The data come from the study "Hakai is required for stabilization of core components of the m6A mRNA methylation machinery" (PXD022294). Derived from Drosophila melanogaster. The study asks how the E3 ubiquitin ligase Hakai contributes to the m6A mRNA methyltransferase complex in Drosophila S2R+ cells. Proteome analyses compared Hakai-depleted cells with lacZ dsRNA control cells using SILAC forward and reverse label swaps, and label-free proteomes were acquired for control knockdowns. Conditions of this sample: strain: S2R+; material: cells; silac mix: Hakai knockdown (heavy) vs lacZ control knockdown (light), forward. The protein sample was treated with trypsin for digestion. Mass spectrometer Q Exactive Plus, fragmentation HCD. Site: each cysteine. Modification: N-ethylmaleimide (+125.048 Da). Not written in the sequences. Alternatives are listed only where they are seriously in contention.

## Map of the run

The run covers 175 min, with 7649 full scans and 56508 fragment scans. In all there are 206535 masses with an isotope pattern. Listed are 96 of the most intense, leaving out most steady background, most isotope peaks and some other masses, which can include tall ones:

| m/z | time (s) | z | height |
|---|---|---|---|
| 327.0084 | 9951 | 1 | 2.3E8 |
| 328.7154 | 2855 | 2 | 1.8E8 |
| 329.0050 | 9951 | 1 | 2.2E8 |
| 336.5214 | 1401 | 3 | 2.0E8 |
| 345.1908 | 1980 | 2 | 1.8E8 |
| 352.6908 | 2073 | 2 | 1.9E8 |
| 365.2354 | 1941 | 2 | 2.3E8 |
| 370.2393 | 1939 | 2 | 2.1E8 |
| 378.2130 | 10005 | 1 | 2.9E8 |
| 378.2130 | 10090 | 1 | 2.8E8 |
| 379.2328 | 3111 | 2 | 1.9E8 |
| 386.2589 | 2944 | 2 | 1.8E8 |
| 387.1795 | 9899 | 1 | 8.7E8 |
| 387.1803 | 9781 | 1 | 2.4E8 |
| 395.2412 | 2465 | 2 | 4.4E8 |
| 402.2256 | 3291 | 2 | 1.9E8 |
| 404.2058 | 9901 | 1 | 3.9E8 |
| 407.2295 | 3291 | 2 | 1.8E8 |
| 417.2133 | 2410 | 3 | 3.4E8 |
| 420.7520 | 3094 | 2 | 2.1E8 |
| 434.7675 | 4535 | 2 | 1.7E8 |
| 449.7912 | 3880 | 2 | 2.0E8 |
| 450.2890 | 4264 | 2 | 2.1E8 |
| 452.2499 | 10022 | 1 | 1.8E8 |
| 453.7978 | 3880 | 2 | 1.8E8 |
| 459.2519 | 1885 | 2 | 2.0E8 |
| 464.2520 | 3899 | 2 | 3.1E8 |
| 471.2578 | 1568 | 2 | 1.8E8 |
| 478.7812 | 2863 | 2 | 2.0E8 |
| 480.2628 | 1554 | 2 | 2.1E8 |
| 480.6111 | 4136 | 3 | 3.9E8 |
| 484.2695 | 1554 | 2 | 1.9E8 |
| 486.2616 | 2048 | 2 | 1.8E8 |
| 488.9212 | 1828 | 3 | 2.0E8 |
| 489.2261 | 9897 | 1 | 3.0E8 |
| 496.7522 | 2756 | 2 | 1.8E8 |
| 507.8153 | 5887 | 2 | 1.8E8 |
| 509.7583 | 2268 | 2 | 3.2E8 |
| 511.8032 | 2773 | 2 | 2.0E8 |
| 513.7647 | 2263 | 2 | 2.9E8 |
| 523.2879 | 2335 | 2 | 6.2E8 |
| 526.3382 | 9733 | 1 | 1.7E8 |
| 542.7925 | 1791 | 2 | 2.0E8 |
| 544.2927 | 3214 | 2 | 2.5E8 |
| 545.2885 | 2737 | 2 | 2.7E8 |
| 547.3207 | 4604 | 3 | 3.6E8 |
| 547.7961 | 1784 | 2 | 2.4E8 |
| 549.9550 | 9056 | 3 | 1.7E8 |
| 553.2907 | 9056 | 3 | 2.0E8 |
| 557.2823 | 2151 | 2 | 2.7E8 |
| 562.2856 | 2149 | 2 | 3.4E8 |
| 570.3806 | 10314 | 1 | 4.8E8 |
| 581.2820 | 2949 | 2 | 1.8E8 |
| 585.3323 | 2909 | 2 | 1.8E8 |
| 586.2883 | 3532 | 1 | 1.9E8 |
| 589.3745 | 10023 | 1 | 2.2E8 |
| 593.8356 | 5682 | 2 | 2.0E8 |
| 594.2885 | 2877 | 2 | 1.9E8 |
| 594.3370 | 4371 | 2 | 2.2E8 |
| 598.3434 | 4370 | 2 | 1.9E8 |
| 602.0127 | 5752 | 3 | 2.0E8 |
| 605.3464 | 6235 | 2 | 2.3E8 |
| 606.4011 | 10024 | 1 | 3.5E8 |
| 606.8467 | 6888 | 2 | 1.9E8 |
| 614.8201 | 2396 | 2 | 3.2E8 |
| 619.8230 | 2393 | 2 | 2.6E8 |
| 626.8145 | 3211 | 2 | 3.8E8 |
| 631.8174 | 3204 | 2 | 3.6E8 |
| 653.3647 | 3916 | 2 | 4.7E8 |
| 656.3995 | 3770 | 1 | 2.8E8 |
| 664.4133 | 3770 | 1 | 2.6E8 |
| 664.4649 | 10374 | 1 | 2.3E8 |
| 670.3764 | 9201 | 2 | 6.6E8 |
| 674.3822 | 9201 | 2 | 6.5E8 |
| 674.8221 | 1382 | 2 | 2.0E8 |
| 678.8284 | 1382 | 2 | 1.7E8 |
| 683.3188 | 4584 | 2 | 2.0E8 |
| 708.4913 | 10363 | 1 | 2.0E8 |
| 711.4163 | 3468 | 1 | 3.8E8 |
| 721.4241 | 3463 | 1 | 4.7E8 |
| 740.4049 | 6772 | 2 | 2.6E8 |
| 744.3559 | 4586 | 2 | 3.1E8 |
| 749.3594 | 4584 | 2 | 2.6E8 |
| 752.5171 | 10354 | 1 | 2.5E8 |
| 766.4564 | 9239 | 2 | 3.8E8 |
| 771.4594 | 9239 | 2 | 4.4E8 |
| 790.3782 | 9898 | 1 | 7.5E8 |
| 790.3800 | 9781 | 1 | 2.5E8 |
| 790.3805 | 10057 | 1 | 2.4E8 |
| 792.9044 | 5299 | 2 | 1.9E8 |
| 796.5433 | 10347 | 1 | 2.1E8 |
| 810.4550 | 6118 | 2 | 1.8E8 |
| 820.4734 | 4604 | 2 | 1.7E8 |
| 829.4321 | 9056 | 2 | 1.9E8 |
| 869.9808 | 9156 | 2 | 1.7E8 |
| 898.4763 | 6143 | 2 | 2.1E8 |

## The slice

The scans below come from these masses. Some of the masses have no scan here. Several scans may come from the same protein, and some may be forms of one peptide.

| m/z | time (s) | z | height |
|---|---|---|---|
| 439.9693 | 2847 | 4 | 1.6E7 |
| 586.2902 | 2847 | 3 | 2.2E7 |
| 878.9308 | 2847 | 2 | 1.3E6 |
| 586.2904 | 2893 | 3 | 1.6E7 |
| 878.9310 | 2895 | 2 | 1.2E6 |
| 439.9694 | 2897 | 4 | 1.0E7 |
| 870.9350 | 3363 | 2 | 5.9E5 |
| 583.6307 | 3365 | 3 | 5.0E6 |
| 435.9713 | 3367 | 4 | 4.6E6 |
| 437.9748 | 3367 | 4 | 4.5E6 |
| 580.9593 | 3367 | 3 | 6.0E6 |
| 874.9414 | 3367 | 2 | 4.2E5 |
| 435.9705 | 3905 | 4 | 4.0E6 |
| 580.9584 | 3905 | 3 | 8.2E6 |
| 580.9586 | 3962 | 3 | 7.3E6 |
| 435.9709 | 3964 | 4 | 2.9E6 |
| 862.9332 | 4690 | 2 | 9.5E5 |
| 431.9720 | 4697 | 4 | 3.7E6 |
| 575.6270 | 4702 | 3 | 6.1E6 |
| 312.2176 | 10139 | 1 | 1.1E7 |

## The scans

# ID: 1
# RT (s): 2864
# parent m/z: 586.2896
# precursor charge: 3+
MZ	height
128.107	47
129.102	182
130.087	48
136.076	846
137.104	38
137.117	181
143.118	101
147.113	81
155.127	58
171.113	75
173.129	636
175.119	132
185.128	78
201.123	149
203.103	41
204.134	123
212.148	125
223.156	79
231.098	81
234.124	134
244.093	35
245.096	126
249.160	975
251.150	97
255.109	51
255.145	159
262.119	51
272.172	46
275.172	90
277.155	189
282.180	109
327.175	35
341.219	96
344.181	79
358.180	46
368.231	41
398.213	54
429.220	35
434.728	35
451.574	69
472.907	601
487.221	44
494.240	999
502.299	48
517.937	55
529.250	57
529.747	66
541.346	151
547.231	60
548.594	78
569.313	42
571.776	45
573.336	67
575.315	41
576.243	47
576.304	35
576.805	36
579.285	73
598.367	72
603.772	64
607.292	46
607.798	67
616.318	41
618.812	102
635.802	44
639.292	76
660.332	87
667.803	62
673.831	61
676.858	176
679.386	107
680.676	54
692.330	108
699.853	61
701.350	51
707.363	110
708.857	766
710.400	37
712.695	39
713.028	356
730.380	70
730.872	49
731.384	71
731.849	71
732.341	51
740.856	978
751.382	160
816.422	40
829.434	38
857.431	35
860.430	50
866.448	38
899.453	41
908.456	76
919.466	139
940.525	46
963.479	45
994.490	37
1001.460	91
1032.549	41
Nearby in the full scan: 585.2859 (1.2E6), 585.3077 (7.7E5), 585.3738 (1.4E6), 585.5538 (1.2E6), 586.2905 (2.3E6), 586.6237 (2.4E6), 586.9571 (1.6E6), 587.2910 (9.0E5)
Candidate sequences:
1. LYPM[+15.9949]IEHM[+15.9949]HANLAGK (confident)
Explained peaks: 147.11 = y1; 204.13 = y2; 275.17 = y3; 502.30 = y5; 573.34 = y6; 710.40 = y7; 857.43 = y8; 429.22 = y8^2; 994.49 = y9; 618.81 = y11^2; 692.33 = y12^2; 740.86 = y13^2; 494.24 = y13^3; 548.59 = y14^3; 277.16 = b2; 129.10 = y1-H2O; 130.09 = y1-NH3; 660.33 = y12-CH4SO^2; 708.86 = y13-CH4SO^2; 731.85 = y13-H2O^2; 732.34 = y13-NH3^2; 616.32 = b5-H2O; 249.16 = a2; 358.18 = internal-PM[+15.9949]I; 487.22 = internal-PM[+15.9949]IE; 136.08 = imm Y

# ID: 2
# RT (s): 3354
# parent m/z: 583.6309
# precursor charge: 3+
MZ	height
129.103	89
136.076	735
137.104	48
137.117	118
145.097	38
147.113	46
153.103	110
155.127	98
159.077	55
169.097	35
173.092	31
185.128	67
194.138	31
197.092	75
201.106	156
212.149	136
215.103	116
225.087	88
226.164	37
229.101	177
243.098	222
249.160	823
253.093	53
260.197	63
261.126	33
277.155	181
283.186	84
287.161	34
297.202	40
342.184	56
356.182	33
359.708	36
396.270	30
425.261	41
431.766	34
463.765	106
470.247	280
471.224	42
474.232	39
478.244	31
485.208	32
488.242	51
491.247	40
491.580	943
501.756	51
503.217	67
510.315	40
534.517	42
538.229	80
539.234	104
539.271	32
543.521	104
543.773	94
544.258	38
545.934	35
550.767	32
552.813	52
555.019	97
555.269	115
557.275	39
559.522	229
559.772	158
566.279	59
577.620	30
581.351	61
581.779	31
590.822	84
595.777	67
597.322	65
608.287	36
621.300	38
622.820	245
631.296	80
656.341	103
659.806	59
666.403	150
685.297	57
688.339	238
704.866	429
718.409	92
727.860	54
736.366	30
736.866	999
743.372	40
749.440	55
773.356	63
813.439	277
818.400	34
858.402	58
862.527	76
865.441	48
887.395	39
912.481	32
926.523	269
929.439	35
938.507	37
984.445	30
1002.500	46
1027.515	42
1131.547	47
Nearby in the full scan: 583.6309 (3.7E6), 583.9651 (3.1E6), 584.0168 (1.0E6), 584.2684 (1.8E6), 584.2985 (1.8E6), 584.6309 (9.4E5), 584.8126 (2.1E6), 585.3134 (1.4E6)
Relative to scan 1, the neutral mass is about 7.98 Da lighter. Recurring here: scan 1's b2. Shifted by that mass, divided by the ion's charge: that scan's y12^2 to 688.34, y13^2 to 736.87, y13^3 to 491.58, y14^3 to 545.93.
Candidate sequences:
1. LYPMIEHM[+15.9949]HANLAGK[+8.0142] (confident)
Explained peaks: 155.13 = y1; 212.15 = y2; 283.19 = y3; 396.27 = y4; 510.32 = y5; 581.35 = y6; 718.41 = y7; 359.71 = y7^2; 865.44 = y8; 1002.50 = y9; 501.76 = y9^2; 1131.55 = y10; 566.28 = y10^2; 622.82 = y11^2; 688.34 = y12^2; 736.87 = y13^2; 491.58 = y13^3; 818.40 = y14^2; 545.93 = y14^3; 277.16 = b2; 137.12 = y1-H2O; 194.14 = y2-H2O; 938.51 = y9-CH4SO; 557.28 = y10-H2O^2; 590.82 = y11-CH4SO^2; 656.34 = y12-CH4SO^2; 704.87 = y13-CH4SO^2; 727.86 = y13-H2O^2; 249.16 = a2; 577.62 = p-H2O^3; 342.18 = internal-PMI; 471.22 = internal-PMIE; 608.29 = internal-PMIEH; 136.08 = imm Y

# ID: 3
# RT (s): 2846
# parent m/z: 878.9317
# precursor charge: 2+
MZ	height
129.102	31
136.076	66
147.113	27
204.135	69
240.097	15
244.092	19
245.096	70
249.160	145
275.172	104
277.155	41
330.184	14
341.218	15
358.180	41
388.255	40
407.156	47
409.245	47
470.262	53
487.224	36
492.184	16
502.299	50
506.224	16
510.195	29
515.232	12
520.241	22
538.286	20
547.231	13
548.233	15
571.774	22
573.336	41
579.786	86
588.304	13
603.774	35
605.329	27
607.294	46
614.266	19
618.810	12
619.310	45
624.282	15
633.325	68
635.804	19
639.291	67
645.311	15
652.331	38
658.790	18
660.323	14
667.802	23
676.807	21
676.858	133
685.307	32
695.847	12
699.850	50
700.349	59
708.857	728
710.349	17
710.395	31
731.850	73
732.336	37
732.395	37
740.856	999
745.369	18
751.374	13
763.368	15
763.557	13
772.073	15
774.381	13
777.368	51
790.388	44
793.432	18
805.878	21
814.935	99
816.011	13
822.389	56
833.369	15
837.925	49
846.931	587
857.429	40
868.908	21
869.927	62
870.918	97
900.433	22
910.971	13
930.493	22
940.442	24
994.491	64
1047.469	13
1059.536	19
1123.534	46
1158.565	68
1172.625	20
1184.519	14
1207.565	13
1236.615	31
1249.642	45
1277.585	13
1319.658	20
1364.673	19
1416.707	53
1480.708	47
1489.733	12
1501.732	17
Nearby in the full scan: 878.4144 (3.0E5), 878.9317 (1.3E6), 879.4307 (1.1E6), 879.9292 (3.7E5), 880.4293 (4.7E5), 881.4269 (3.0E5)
The same neutral mass as scan 1, at another charge and at about the same time. Recurring here: that scan's y3, y5, y6, y7, y8, y9, y11^2 and y13^2.
Candidate sequences:
1. LYPM[+15.9949]IEHM[+15.9949]HANLAGK (confident)
Explained peaks: 147.11 = y1; 204.14 = y2; 275.17 = y3; 388.26 = y4; 502.30 = y5; 573.34 = y6; 710.40 = y7; 857.43 = y8; 994.49 = y9; 1123.53 = y10; 1236.62 = y11; 618.81 = y11^2; 1480.71 = y13; 740.86 = y13^2; 822.39 = y14^2; 277.16 = b2; 763.37 = b6; 900.43 = b7; 1047.47 = b8; 1184.52 = b9; 685.31 = b11^2; 777.37 = b13^2; 805.88 = b14^2; 129.10 = y1-H2O; 793.43 = y8-CH4SO; 930.49 = y9-CH4SO; 1059.54 = y10-CH4SO; 1172.63 = y11-CH4SO; 1319.66 = y12-CH4SO; 1416.71 = y13-CH4SO; 708.86 = y13-CH4SO^2; 731.85 = y13-H2O^2; 732.34 = y13-NH3^2; 790.39 = y14-CH4SO^2; 515.23 = b8-H2O^2; 1489.73 = b13-CH4SO; 249.16 = a2; 846.93 = p-CH4SO^2; 869.93 = p-H2O^2; 358.18 = internal-PM[+15.9949]I; 487.22 = internal-PM[+15.9949]IE; 624.28 = internal-PM[+15.9949]IEH; 136.08 = imm Y

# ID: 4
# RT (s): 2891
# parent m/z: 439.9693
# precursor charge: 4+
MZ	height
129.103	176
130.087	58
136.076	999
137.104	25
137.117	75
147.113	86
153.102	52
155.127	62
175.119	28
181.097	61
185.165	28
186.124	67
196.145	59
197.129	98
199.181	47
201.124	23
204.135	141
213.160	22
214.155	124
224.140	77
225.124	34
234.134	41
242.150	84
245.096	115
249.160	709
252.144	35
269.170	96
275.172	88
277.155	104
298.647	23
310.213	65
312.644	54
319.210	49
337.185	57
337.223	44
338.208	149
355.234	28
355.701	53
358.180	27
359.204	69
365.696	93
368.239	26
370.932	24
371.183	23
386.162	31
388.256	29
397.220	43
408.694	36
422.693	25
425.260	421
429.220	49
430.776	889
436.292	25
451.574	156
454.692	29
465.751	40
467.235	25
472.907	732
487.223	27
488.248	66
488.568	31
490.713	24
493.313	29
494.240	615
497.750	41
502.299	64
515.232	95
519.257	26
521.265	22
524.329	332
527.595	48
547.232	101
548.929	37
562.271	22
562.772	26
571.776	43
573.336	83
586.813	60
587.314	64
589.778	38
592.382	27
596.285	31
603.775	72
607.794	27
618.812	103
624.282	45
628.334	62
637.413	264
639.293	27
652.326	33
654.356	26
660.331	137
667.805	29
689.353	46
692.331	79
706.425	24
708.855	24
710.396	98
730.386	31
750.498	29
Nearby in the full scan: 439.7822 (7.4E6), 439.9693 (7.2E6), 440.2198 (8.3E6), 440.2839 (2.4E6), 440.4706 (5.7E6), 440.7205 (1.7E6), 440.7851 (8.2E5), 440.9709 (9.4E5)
The same neutral mass as scan 3, at another charge. Recurring here: scan 3's y1, y2, y3, y4, y5, y6, y7 and y11^2.
Candidate sequences:
1. LYPM[+15.9949]IEHM[+15.9949]HANLAGK (confident)
Explained peaks: 147.11 = y1; 204.14 = y2; 275.17 = y3; 388.26 = y4; 502.30 = y5; 573.34 = y6; 710.40 = y7; 355.70 = y7^2; 429.22 = y8^2; 497.75 = y9^2; 562.27 = y10^2; 618.81 = y11^2; 692.33 = y12^2; 494.24 = y13^3; 370.93 = y13^4; 277.16 = b2; 129.10 = y1-H2O; 130.09 = y1-NH3; 186.12 = y2-H2O; 397.22 = y8-CH4SO^2; 465.75 = y9-CH4SO^2; 586.81 = y11-CH4SO^2; 660.33 = y12-CH4SO^2; 515.23 = b8-H2O^2; 249.16 = a2; 242.15 = internal-LAG; 358.18 = internal-PM[+15.9949]I; 487.22 = internal-PM[+15.9949]IE; 624.28 = internal-PM[+15.9949]IEH; 136.08 = imm Y; 371.18 = y13^4+i; 562.77 = y10^2+i; 587.31 = y11-CH4SO^2+i

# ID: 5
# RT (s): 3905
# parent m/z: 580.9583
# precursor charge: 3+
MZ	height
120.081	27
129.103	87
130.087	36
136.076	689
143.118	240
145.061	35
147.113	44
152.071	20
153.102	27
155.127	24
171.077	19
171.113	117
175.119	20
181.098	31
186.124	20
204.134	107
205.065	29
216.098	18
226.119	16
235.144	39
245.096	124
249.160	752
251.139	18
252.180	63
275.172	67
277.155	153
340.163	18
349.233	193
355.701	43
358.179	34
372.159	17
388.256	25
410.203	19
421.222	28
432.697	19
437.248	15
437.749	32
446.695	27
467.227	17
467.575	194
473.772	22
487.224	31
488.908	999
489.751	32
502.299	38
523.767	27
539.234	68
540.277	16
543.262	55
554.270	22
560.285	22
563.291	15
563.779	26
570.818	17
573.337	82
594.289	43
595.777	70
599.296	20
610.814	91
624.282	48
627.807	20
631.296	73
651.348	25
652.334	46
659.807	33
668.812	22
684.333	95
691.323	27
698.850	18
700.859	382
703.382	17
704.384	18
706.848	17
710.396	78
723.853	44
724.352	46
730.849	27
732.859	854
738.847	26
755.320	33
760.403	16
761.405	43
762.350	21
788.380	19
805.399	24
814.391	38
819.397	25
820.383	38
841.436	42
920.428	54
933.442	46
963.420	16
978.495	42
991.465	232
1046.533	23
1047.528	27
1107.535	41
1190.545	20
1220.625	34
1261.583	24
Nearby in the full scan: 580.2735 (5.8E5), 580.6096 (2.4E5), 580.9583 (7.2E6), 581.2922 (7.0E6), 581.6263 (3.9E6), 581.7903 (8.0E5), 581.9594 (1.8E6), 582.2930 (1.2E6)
Relative to scan 1, the neutral mass is about 15.99 Da lighter. Shared peaks include scan 1's b2, y1, y2, y3, y5, y6 and y7. Moved by the same mass, divided by the ion's charge: that scan's y8 to 841.44, y8^2 to 421.22, y9 to 978.50, y11^2 to 610.81, y12^2 to 684.33.
Candidate sequences:
1. LYPM[+15.9949]IEHMHANLAGK (confident)
Explained peaks: 147.11 = y1; 204.13 = y2; 275.17 = y3; 388.26 = y4; 502.30 = y5; 573.34 = y6; 710.40 = y7; 355.70 = y7^2; 841.44 = y8; 421.22 = y8^2; 978.50 = y9; 489.75 = y9^2; 1107.54 = y10; 554.27 = y10^2; 1220.63 = y11; 610.81 = y11^2; 684.33 = y12^2; 732.86 = y13^2; 488.91 = y13^3; 814.39 = y14^2; 543.26 = y14^3; 277.16 = b2; 129.10 = y1-H2O; 130.09 = y1-NH3; 186.12 = y2-H2O; 652.33 = y12-CH4SO^2; 700.86 = y13-CH4SO^2; 723.85 = y13-H2O^2; 724.35 = y13-NH3^2; 249.16 = a2; 245.10 = internal-PM[+15.9949]; 358.18 = internal-PM[+15.9949]I; 487.22 = internal-PM[+15.9949]IE; 624.28 = internal-PM[+15.9949]IEH; 755.32 = internal-PM[+15.9949]IEHM; 136.08 = imm Y

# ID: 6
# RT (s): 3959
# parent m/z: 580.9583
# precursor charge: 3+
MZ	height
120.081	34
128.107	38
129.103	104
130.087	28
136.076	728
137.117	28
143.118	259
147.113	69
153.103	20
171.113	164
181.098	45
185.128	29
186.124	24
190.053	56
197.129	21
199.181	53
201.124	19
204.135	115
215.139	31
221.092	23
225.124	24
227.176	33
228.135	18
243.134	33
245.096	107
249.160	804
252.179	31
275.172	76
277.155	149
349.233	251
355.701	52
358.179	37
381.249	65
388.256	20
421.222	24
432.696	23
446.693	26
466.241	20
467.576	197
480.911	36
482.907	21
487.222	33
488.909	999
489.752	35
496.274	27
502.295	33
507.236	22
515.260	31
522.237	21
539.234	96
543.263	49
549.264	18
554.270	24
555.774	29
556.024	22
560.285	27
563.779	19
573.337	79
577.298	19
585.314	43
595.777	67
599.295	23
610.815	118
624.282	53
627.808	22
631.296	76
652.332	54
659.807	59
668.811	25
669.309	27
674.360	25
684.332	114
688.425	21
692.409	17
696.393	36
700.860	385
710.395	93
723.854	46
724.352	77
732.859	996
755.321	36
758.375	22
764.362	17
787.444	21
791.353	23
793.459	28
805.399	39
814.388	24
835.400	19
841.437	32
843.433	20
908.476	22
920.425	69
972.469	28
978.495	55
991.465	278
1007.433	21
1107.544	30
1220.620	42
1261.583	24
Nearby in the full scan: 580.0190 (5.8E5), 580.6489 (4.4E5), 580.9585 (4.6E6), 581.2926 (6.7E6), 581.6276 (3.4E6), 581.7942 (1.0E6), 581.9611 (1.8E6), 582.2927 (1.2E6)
Same precursor as scan 5. Recurring here: scan 5's y10^2, y11, y11^2, y12^2, y13^2, y13^3, y14^2 and y14^3.
Candidate sequences:
1. LYPM[+15.9949]IEHMHANLAGK (confident)
Explained peaks: 147.11 = y1; 204.14 = y2; 275.17 = y3; 388.26 = y4; 502.30 = y5; 573.34 = y6; 710.40 = y7; 355.70 = y7^2; 841.44 = y8; 421.22 = y8^2; 978.50 = y9; 489.75 = y9^2; 1107.54 = y10; 554.27 = y10^2; 1220.62 = y11; 610.82 = y11^2; 684.33 = y12^2; 732.86 = y13^2; 488.91 = y13^3; 814.39 = y14^2; 543.26 = y14^3; 277.16 = b2; 129.10 = y1-H2O; 130.09 = y1-NH3; 186.12 = y2-H2O; 652.33 = y12-CH4SO^2; 700.86 = y13-CH4SO^2; 723.85 = y13-H2O^2; 724.35 = y13-NH3^2; 507.24 = b8-H2O^2; 249.16 = a2; 185.13 = internal-LA; 215.14 = internal-IE-CO; 225.12 = internal-IE-H2O; 228.14 = internal-NL; 243.13 = internal-IE; 245.10 = internal-PM[+15.9949]; 358.18 = internal-PM[+15.9949]I; 487.22 = internal-PM[+15.9949]IE; 624.28 = internal-PM[+15.9949]IEH; 755.32 = internal-PM[+15.9949]IEHM; 136.08 = imm Y

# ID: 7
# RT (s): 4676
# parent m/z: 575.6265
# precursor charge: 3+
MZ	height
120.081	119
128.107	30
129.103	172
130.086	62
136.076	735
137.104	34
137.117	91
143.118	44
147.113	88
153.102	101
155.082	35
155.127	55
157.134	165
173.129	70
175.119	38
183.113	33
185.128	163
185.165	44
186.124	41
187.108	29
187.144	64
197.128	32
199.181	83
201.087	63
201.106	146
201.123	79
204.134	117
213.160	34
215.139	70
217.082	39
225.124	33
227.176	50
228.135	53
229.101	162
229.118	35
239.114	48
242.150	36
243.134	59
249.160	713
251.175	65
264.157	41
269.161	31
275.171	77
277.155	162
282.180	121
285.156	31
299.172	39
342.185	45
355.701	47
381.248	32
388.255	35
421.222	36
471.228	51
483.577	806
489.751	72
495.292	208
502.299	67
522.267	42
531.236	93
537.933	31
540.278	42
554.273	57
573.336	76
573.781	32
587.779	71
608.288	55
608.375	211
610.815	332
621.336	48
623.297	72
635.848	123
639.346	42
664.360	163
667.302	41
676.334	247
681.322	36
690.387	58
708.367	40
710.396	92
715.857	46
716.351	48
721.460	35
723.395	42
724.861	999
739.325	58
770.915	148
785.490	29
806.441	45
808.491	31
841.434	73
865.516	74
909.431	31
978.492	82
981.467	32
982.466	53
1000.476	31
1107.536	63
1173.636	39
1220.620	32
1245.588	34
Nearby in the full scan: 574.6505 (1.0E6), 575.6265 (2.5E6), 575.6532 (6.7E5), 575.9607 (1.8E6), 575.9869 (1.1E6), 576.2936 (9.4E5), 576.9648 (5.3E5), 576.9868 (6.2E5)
Against scan 5, this peptide measures about 16.00 Da lighter. Shared peaks include that scan's y8, y8^2, y9, y9^2, y10, y10^2, y11 and y11^2. Moved by the same mass, divided by the ion's charge: scan 5's y12^2 to 676.33, y13^2 to 724.86, y13^3 to 483.58, y14^3 to 537.93.
Candidate sequences:
1. LYPMIEHMHANLAGK (confident)
Explained peaks: 147.11 = y1; 204.13 = y2; 275.17 = y3; 388.26 = y4; 502.30 = y5; 573.34 = y6; 710.40 = y7; 355.70 = y7^2; 841.43 = y8; 421.22 = y8^2; 978.49 = y9; 489.75 = y9^2; 1107.54 = y10; 554.27 = y10^2; 1220.62 = y11; 610.82 = y11^2; 676.33 = y12^2; 724.86 = y13^2; 483.58 = y13^3; 537.93 = y14^3; 277.16 = b2; 129.10 = y1-H2O; 130.09 = y1-NH3; 186.12 = y2-H2O; 187.11 = y2-NH3; 715.86 = y13-H2O^2; 716.35 = y13-NH3^2; 249.16 = a2; 157.13 = internal-LA-CO; 185.13 = internal-LA; 201.11 = internal-PM-CO; 215.14 = internal-IE-CO; 225.12 = internal-IE-H2O; 228.14 = internal-NL; 229.10 = internal-PM; 242.15 = internal-LAG; 243.13 = internal-IE; 299.17 = internal-ANL; 342.19 = internal-PMI; 471.23 = internal-PMIE; 608.29 = internal-PMIEH; 739.33 = internal-PMIEHM; 136.08 = imm Y

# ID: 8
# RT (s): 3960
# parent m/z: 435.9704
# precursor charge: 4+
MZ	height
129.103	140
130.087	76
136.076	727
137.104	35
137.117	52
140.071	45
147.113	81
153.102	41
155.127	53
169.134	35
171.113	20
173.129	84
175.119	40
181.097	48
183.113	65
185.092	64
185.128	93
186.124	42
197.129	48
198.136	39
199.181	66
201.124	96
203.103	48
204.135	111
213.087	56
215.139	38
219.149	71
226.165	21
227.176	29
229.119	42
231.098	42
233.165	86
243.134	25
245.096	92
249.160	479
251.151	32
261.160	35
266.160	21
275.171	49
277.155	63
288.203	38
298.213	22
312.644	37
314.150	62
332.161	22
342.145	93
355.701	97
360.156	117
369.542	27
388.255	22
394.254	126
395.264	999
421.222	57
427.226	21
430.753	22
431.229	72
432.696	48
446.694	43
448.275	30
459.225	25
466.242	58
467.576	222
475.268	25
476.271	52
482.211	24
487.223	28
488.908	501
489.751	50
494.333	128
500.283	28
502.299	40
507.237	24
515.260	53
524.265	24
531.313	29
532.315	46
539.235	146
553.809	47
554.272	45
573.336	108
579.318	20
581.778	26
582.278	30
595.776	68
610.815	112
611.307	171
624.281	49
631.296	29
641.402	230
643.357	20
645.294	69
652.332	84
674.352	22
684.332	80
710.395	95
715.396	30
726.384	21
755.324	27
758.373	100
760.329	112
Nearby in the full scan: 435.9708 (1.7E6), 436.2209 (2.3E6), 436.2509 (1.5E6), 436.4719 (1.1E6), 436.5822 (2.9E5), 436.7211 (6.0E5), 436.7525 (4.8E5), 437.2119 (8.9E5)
Same neutral mass as scan 5, in a different charge state. Recurring here: scan 5's y7, y7^2, y8^2, y9^2, y10^2, y11^2, y12^2 and y13^3.
Candidate sequences:
1. LYPM[+15.9949]IEHMHANLAGK (confident)
Explained peaks: 147.11 = y1; 204.14 = y2; 275.17 = y3; 388.26 = y4; 502.30 = y5; 573.34 = y6; 710.40 = y7; 355.70 = y7^2; 421.22 = y8^2; 489.75 = y9^2; 554.27 = y10^2; 610.82 = y11^2; 684.33 = y12^2; 488.91 = y13^3; 277.16 = b2; 129.10 = y1-H2O; 130.09 = y1-NH3; 186.12 = y2-H2O; 652.33 = y12-CH4SO^2; 507.24 = b8-H2O^2; 249.16 = a2; 487.22 = internal-PM[+15.9949]IE; 624.28 = internal-PM[+15.9949]IEH; 755.32 = internal-PM[+15.9949]IEHM; 136.08 = imm Y

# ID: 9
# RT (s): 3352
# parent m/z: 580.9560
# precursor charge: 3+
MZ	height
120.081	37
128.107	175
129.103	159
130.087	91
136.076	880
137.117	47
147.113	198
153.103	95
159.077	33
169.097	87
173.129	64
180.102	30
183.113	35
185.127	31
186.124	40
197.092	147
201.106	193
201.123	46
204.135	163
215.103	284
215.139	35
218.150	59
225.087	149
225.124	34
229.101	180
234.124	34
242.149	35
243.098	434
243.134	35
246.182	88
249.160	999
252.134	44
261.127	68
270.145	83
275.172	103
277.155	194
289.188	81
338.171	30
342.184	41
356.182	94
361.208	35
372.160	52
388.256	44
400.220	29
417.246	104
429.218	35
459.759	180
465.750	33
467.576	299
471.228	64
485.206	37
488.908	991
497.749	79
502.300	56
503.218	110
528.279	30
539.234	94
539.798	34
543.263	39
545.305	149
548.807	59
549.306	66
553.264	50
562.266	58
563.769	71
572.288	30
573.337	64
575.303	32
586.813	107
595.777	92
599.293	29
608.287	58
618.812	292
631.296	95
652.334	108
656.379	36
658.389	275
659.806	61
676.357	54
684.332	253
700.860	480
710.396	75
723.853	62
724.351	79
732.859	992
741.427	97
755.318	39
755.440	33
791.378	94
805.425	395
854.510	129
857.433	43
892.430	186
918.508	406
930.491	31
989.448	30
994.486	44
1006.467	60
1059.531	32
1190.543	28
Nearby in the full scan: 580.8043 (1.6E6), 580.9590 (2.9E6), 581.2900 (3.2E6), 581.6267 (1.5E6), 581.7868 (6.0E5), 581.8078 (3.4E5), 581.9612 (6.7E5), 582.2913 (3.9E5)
The same neutral mass as scan 8, at another charge, but 10 min earlier. A modification may sit on another residue here, which would move the fragments between the two sites. The peaks in common include scan 8's y2, y3, y4, y5, y6, y7, y12^2 and y13^3.
Candidate sequences:
1. LYPMIEHM[+15.9949]HANLAGK (confident)
Explained peaks: 147.11 = y1; 204.14 = y2; 275.17 = y3; 388.26 = y4; 502.30 = y5; 573.34 = y6; 710.40 = y7; 857.43 = y8; 429.22 = y8^2; 994.49 = y9; 497.75 = y9^2; 562.27 = y10^2; 618.81 = y11^2; 684.33 = y12^2; 732.86 = y13^2; 488.91 = y13^3; 543.26 = y14^3; 277.16 = b2; 129.10 = y1-H2O; 130.09 = y1-NH3; 186.12 = y2-H2O; 930.49 = y9-CH4SO; 465.75 = y9-CH4SO^2; 1059.53 = y10-CH4SO; 553.26 = y10-H2O^2; 586.81 = y11-CH4SO^2; 652.33 = y12-CH4SO^2; 700.86 = y13-CH4SO^2; 723.85 = y13-H2O^2; 724.35 = y13-NH3^2; 249.16 = a2; 242.15 = internal-LAG; 342.18 = internal-PMI; 471.23 = internal-PMIE; 608.29 = internal-PMIEH; 755.32 = internal-PMIEHM[+15.9949]; 136.08 = imm Y

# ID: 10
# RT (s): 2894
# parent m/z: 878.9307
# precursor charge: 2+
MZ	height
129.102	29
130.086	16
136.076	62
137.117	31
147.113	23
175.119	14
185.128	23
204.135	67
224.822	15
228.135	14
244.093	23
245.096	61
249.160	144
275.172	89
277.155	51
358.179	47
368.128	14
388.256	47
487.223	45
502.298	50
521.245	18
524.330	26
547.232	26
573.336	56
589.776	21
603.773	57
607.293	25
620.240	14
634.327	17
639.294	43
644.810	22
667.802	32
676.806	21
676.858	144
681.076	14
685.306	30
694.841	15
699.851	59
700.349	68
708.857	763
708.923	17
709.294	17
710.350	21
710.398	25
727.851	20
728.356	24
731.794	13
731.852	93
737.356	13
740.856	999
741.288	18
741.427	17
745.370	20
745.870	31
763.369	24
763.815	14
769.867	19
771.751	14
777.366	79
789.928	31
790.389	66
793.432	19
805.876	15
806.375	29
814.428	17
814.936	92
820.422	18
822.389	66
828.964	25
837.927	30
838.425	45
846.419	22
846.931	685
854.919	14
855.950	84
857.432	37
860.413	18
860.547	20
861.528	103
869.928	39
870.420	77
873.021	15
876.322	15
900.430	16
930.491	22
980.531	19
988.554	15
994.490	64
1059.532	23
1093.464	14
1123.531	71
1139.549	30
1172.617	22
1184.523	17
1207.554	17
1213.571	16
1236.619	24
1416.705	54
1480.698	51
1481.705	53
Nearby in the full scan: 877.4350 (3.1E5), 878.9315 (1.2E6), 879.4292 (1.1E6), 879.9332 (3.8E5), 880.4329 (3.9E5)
The same neutral mass as scan 1, in a different charge state. Recurring here: scan 1's y2, y3, y5, y6, y7, y8, y9 and y13^2.
Candidate sequences:
1. LYPM[+15.9949]IEHM[+15.9949]HANLAGK (confident)
Explained peaks: 147.11 = y1; 204.14 = y2; 275.17 = y3; 388.26 = y4; 502.30 = y5; 573.34 = y6; 710.40 = y7; 857.43 = y8; 994.49 = y9; 1123.53 = y10; 1236.62 = y11; 1480.70 = y13; 740.86 = y13^2; 822.39 = y14^2; 277.16 = b2; 521.25 = b4; 634.33 = b5; 763.37 = b6; 900.43 = b7; 1184.52 = b9; 685.31 = b11^2; 777.37 = b13^2; 805.88 = b14^2; 129.10 = y1-H2O; 130.09 = y1-NH3; 793.43 = y8-CH4SO; 930.49 = y9-CH4SO; 1059.53 = y10-CH4SO; 1172.62 = y11-CH4SO; 1416.71 = y13-CH4SO; 708.86 = y13-CH4SO^2; 731.85 = y13-H2O^2; 790.39 = y14-CH4SO^2; 249.16 = a2; 846.93 = p-CH4SO^2; 869.93 = p-H2O^2; 870.42 = p-NH3^2; 185.13 = internal-LA; 228.14 = internal-NL; 245.10 = internal-PM[+15.9949]; 358.18 = internal-PM[+15.9949]I; 487.22 = internal-PM[+15.9949]IE; 136.08 = imm Y; 806.38 = b14^2+i; 1481.71 = y13+i

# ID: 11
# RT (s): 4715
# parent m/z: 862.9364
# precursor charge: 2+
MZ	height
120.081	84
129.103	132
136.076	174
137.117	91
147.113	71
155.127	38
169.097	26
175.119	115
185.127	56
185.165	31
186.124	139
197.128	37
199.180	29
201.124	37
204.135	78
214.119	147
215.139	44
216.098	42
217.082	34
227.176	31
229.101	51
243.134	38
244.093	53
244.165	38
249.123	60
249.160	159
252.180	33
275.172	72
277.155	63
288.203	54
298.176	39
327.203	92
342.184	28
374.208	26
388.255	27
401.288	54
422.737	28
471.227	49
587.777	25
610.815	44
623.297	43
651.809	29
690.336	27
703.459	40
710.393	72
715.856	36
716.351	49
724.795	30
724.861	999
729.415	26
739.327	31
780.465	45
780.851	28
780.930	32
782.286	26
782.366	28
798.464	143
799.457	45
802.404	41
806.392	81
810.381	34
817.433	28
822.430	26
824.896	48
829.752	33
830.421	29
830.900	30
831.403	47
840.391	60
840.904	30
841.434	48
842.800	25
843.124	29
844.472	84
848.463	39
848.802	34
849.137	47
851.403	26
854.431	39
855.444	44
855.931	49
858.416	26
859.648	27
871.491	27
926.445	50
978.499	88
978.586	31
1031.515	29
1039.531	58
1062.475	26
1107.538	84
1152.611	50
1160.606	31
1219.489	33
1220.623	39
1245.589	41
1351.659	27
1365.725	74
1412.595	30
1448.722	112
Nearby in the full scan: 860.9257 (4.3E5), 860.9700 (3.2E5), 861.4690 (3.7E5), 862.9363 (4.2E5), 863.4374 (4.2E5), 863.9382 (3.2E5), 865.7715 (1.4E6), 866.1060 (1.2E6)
The same neutral mass as scan 7, at another charge. Recurring here: that scan's y4, y7, y8, y9, y10, y11, y11^2 and y13^2.
Candidate sequences:
1. LYPMIEHMHANLAGK (confident)
Explained peaks: 147.11 = y1; 204.14 = y2; 275.17 = y3; 388.26 = y4; 710.39 = y7; 841.43 = y8; 978.50 = y9; 1107.54 = y10; 1220.62 = y11; 610.82 = y11^2; 1351.66 = y12; 1448.72 = y13; 724.86 = y13^2; 806.39 = y14^2; 277.16 = b2; 374.21 = b3; 129.10 = y1-H2O; 186.12 = y2-H2O; 715.86 = y13-H2O^2; 716.35 = y13-NH3^2; 249.16 = a2; 342.18 = internal-PMI; 471.23 = internal-PMIE; 739.33 = internal-PMIEHM; 136.08 = imm Y

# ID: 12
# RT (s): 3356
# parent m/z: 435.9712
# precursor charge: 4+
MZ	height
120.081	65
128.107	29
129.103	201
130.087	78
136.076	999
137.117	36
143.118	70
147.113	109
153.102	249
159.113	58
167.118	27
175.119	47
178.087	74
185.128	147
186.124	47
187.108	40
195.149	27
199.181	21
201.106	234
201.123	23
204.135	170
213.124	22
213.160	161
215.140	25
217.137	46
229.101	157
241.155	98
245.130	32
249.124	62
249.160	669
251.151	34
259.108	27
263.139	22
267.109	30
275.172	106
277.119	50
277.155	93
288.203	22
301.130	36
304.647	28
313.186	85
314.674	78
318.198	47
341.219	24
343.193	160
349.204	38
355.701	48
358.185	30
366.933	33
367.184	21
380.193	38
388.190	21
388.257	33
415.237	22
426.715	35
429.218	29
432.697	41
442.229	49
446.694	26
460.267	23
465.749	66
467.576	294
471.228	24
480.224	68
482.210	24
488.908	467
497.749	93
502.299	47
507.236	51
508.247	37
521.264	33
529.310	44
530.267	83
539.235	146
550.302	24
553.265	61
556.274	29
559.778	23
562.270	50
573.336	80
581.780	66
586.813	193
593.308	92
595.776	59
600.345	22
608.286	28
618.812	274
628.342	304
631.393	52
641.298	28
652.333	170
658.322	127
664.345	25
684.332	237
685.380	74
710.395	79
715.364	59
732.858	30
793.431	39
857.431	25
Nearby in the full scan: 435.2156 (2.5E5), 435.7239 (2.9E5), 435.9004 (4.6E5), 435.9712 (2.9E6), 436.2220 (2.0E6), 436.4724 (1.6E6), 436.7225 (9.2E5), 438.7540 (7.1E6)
The same neutral mass as scan 5, at another charge, but 9 min earlier. A modification may sit on another residue here, which would move the fragments between the two sites. Recurring here: scan 5's y4, y5, y6, y7, y7^2, y12^2, y13^2 and y13^3.
Candidate sequences:
1. LYPMIEHM[+15.9949]HANLAGK (confident)
Explained peaks: 147.11 = y1; 204.14 = y2; 275.17 = y3; 388.26 = y4; 502.30 = y5; 573.34 = y6; 710.40 = y7; 355.70 = y7^2; 857.43 = y8; 429.22 = y8^2; 497.75 = y9^2; 562.27 = y10^2; 618.81 = y11^2; 684.33 = y12^2; 732.86 = y13^2; 488.91 = y13^3; 366.93 = y13^4; 277.16 = b2; 129.10 = y1-H2O; 130.09 = y1-NH3; 186.12 = y2-H2O; 187.11 = y2-NH3; 793.43 = y8-CH4SO; 465.75 = y9-CH4SO^2; 530.27 = y10-CH4SO^2; 553.27 = y10-H2O^2; 586.81 = y11-CH4SO^2; 652.33 = y12-CH4SO^2; 507.24 = b8-H2O^2; 249.16 = a2; 185.13 = internal-LA; 201.11 = internal-PM-CO; 229.10 = internal-PM; 267.11 = internal-EH; 380.19 = internal-IEH; 471.23 = internal-PMIE; 608.29 = internal-PMIEH; 136.08 = imm Y; 367.18 = y13^4+i

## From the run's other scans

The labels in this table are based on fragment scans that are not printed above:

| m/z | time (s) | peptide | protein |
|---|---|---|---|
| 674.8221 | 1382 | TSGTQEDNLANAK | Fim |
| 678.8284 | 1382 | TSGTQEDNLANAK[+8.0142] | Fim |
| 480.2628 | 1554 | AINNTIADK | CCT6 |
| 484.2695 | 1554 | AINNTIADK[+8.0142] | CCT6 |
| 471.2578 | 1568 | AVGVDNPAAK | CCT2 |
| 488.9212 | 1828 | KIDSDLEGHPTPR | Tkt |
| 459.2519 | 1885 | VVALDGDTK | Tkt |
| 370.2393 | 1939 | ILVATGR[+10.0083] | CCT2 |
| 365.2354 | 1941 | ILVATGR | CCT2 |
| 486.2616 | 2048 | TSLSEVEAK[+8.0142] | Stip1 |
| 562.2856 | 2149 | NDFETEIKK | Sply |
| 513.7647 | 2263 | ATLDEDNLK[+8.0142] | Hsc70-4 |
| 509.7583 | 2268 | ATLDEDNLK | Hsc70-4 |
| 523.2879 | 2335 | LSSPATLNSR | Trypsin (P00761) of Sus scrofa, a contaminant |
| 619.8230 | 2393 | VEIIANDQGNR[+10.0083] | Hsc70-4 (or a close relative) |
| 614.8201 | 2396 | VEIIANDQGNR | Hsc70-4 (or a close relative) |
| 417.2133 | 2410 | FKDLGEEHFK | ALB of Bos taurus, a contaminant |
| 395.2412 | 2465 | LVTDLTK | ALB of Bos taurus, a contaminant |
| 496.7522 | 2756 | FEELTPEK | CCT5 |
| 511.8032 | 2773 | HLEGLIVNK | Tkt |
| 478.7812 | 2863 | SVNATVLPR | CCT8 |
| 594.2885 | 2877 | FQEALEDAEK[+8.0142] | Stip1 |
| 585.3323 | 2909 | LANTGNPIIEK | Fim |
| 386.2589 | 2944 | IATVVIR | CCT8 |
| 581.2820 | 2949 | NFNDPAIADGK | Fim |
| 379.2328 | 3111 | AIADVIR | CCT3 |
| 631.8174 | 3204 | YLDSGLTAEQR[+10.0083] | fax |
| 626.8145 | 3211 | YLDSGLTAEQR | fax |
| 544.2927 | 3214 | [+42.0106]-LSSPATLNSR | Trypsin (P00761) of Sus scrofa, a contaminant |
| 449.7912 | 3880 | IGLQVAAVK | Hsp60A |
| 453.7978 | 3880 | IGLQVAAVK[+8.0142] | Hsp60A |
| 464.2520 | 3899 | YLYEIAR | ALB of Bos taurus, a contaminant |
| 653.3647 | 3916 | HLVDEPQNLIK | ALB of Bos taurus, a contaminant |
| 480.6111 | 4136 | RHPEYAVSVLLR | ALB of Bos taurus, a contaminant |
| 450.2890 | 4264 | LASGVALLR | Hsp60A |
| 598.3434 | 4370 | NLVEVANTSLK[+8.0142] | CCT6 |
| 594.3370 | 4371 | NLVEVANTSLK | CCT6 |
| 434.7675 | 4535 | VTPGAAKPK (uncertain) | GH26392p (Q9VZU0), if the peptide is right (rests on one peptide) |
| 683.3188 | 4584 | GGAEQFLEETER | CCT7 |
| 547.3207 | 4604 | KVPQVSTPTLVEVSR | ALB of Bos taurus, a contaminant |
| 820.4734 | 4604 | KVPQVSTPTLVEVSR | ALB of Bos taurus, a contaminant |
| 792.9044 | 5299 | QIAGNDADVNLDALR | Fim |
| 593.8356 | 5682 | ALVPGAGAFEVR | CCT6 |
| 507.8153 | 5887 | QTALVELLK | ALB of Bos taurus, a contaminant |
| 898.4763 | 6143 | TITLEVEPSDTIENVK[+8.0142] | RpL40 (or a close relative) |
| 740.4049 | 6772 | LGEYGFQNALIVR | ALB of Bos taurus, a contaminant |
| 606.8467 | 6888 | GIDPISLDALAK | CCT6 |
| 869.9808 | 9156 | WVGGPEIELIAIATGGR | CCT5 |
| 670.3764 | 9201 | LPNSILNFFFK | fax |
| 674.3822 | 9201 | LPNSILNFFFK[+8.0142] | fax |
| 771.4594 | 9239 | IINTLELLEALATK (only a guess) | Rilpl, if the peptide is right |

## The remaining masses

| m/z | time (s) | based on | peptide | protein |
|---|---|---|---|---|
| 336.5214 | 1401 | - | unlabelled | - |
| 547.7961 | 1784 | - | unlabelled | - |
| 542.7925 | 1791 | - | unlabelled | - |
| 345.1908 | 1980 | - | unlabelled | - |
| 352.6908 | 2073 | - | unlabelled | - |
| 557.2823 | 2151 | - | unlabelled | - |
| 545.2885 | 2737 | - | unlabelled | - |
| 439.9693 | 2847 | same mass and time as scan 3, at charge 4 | LYPM[+15.9949]IEHM[+15.9949]HANLAGK | pAbp |
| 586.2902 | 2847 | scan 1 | LYPM[+15.9949]IEHM[+15.9949]HANLAGK | pAbp |
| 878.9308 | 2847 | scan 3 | LYPM[+15.9949]IEHM[+15.9949]HANLAGK | pAbp |
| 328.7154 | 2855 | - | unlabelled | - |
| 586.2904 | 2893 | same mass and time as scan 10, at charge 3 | LYPM[+15.9949]IEHM[+15.9949]HANLAGK | pAbp |
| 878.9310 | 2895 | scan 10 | LYPM[+15.9949]IEHM[+15.9949]HANLAGK | pAbp |
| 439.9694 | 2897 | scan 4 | LYPM[+15.9949]IEHM[+15.9949]HANLAGK | pAbp |
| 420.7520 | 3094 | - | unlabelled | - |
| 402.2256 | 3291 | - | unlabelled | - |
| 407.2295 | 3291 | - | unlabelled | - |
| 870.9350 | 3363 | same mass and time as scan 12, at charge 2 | LYPMIEHM[+15.9949]HANLAGK | pAbp |
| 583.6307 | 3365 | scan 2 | LYPMIEHM[+15.9949]HANLAGK[+8.0142] | pAbp |
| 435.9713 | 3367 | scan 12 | LYPMIEHM[+15.9949]HANLAGK | pAbp |
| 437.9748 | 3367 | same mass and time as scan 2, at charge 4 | LYPMIEHM[+15.9949]HANLAGK[+8.0142] | pAbp |
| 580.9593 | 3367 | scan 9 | LYPMIEHM[+15.9949]HANLAGK | pAbp |
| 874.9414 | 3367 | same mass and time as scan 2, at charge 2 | LYPMIEHM[+15.9949]HANLAGK[+8.0142] | pAbp |
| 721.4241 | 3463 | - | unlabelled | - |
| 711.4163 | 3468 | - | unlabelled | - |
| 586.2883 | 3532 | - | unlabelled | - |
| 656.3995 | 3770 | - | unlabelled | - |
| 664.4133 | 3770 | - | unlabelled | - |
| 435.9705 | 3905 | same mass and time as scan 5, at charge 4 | LYPM[+15.9949]IEHMHANLAGK | pAbp |
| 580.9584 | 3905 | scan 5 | LYPM[+15.9949]IEHMHANLAGK | pAbp |
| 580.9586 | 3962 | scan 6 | LYPM[+15.9949]IEHMHANLAGK | pAbp |
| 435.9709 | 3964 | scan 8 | LYPM[+15.9949]IEHMHANLAGK | pAbp |
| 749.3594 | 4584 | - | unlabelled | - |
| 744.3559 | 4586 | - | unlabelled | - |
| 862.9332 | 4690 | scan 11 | LYPMIEHMHANLAGK | pAbp |
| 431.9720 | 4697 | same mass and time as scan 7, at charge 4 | LYPMIEHMHANLAGK | pAbp |
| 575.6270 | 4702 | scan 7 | LYPMIEHMHANLAGK | pAbp |
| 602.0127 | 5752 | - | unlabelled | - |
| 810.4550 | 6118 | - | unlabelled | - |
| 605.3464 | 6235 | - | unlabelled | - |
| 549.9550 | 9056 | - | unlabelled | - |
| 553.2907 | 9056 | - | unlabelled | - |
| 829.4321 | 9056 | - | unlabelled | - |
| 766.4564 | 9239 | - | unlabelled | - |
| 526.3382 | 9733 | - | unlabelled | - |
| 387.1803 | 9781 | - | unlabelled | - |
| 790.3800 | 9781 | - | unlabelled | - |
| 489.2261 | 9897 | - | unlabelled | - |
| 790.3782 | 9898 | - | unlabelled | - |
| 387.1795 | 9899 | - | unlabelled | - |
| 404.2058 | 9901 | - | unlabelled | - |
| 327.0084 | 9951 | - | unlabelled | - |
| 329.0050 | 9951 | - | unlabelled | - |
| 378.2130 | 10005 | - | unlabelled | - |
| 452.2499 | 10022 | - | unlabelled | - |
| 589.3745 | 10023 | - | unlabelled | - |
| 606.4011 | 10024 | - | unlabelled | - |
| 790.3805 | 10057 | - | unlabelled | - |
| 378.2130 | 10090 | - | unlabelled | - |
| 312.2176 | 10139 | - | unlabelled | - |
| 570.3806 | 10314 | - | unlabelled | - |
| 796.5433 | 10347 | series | likely a PEG-type polymer or detergent, one of a series 44.026 Da apart in neutral mass | - |
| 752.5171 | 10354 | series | likely a PEG-type polymer or detergent, one of a series 44.026 Da apart in neutral mass | - |
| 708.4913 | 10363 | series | likely a PEG-type polymer or detergent, one of a series 44.026 Da apart in neutral mass | - |
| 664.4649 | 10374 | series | likely a PEG-type polymer or detergent, one of a series 44.026 Da apart in neutral mass | - |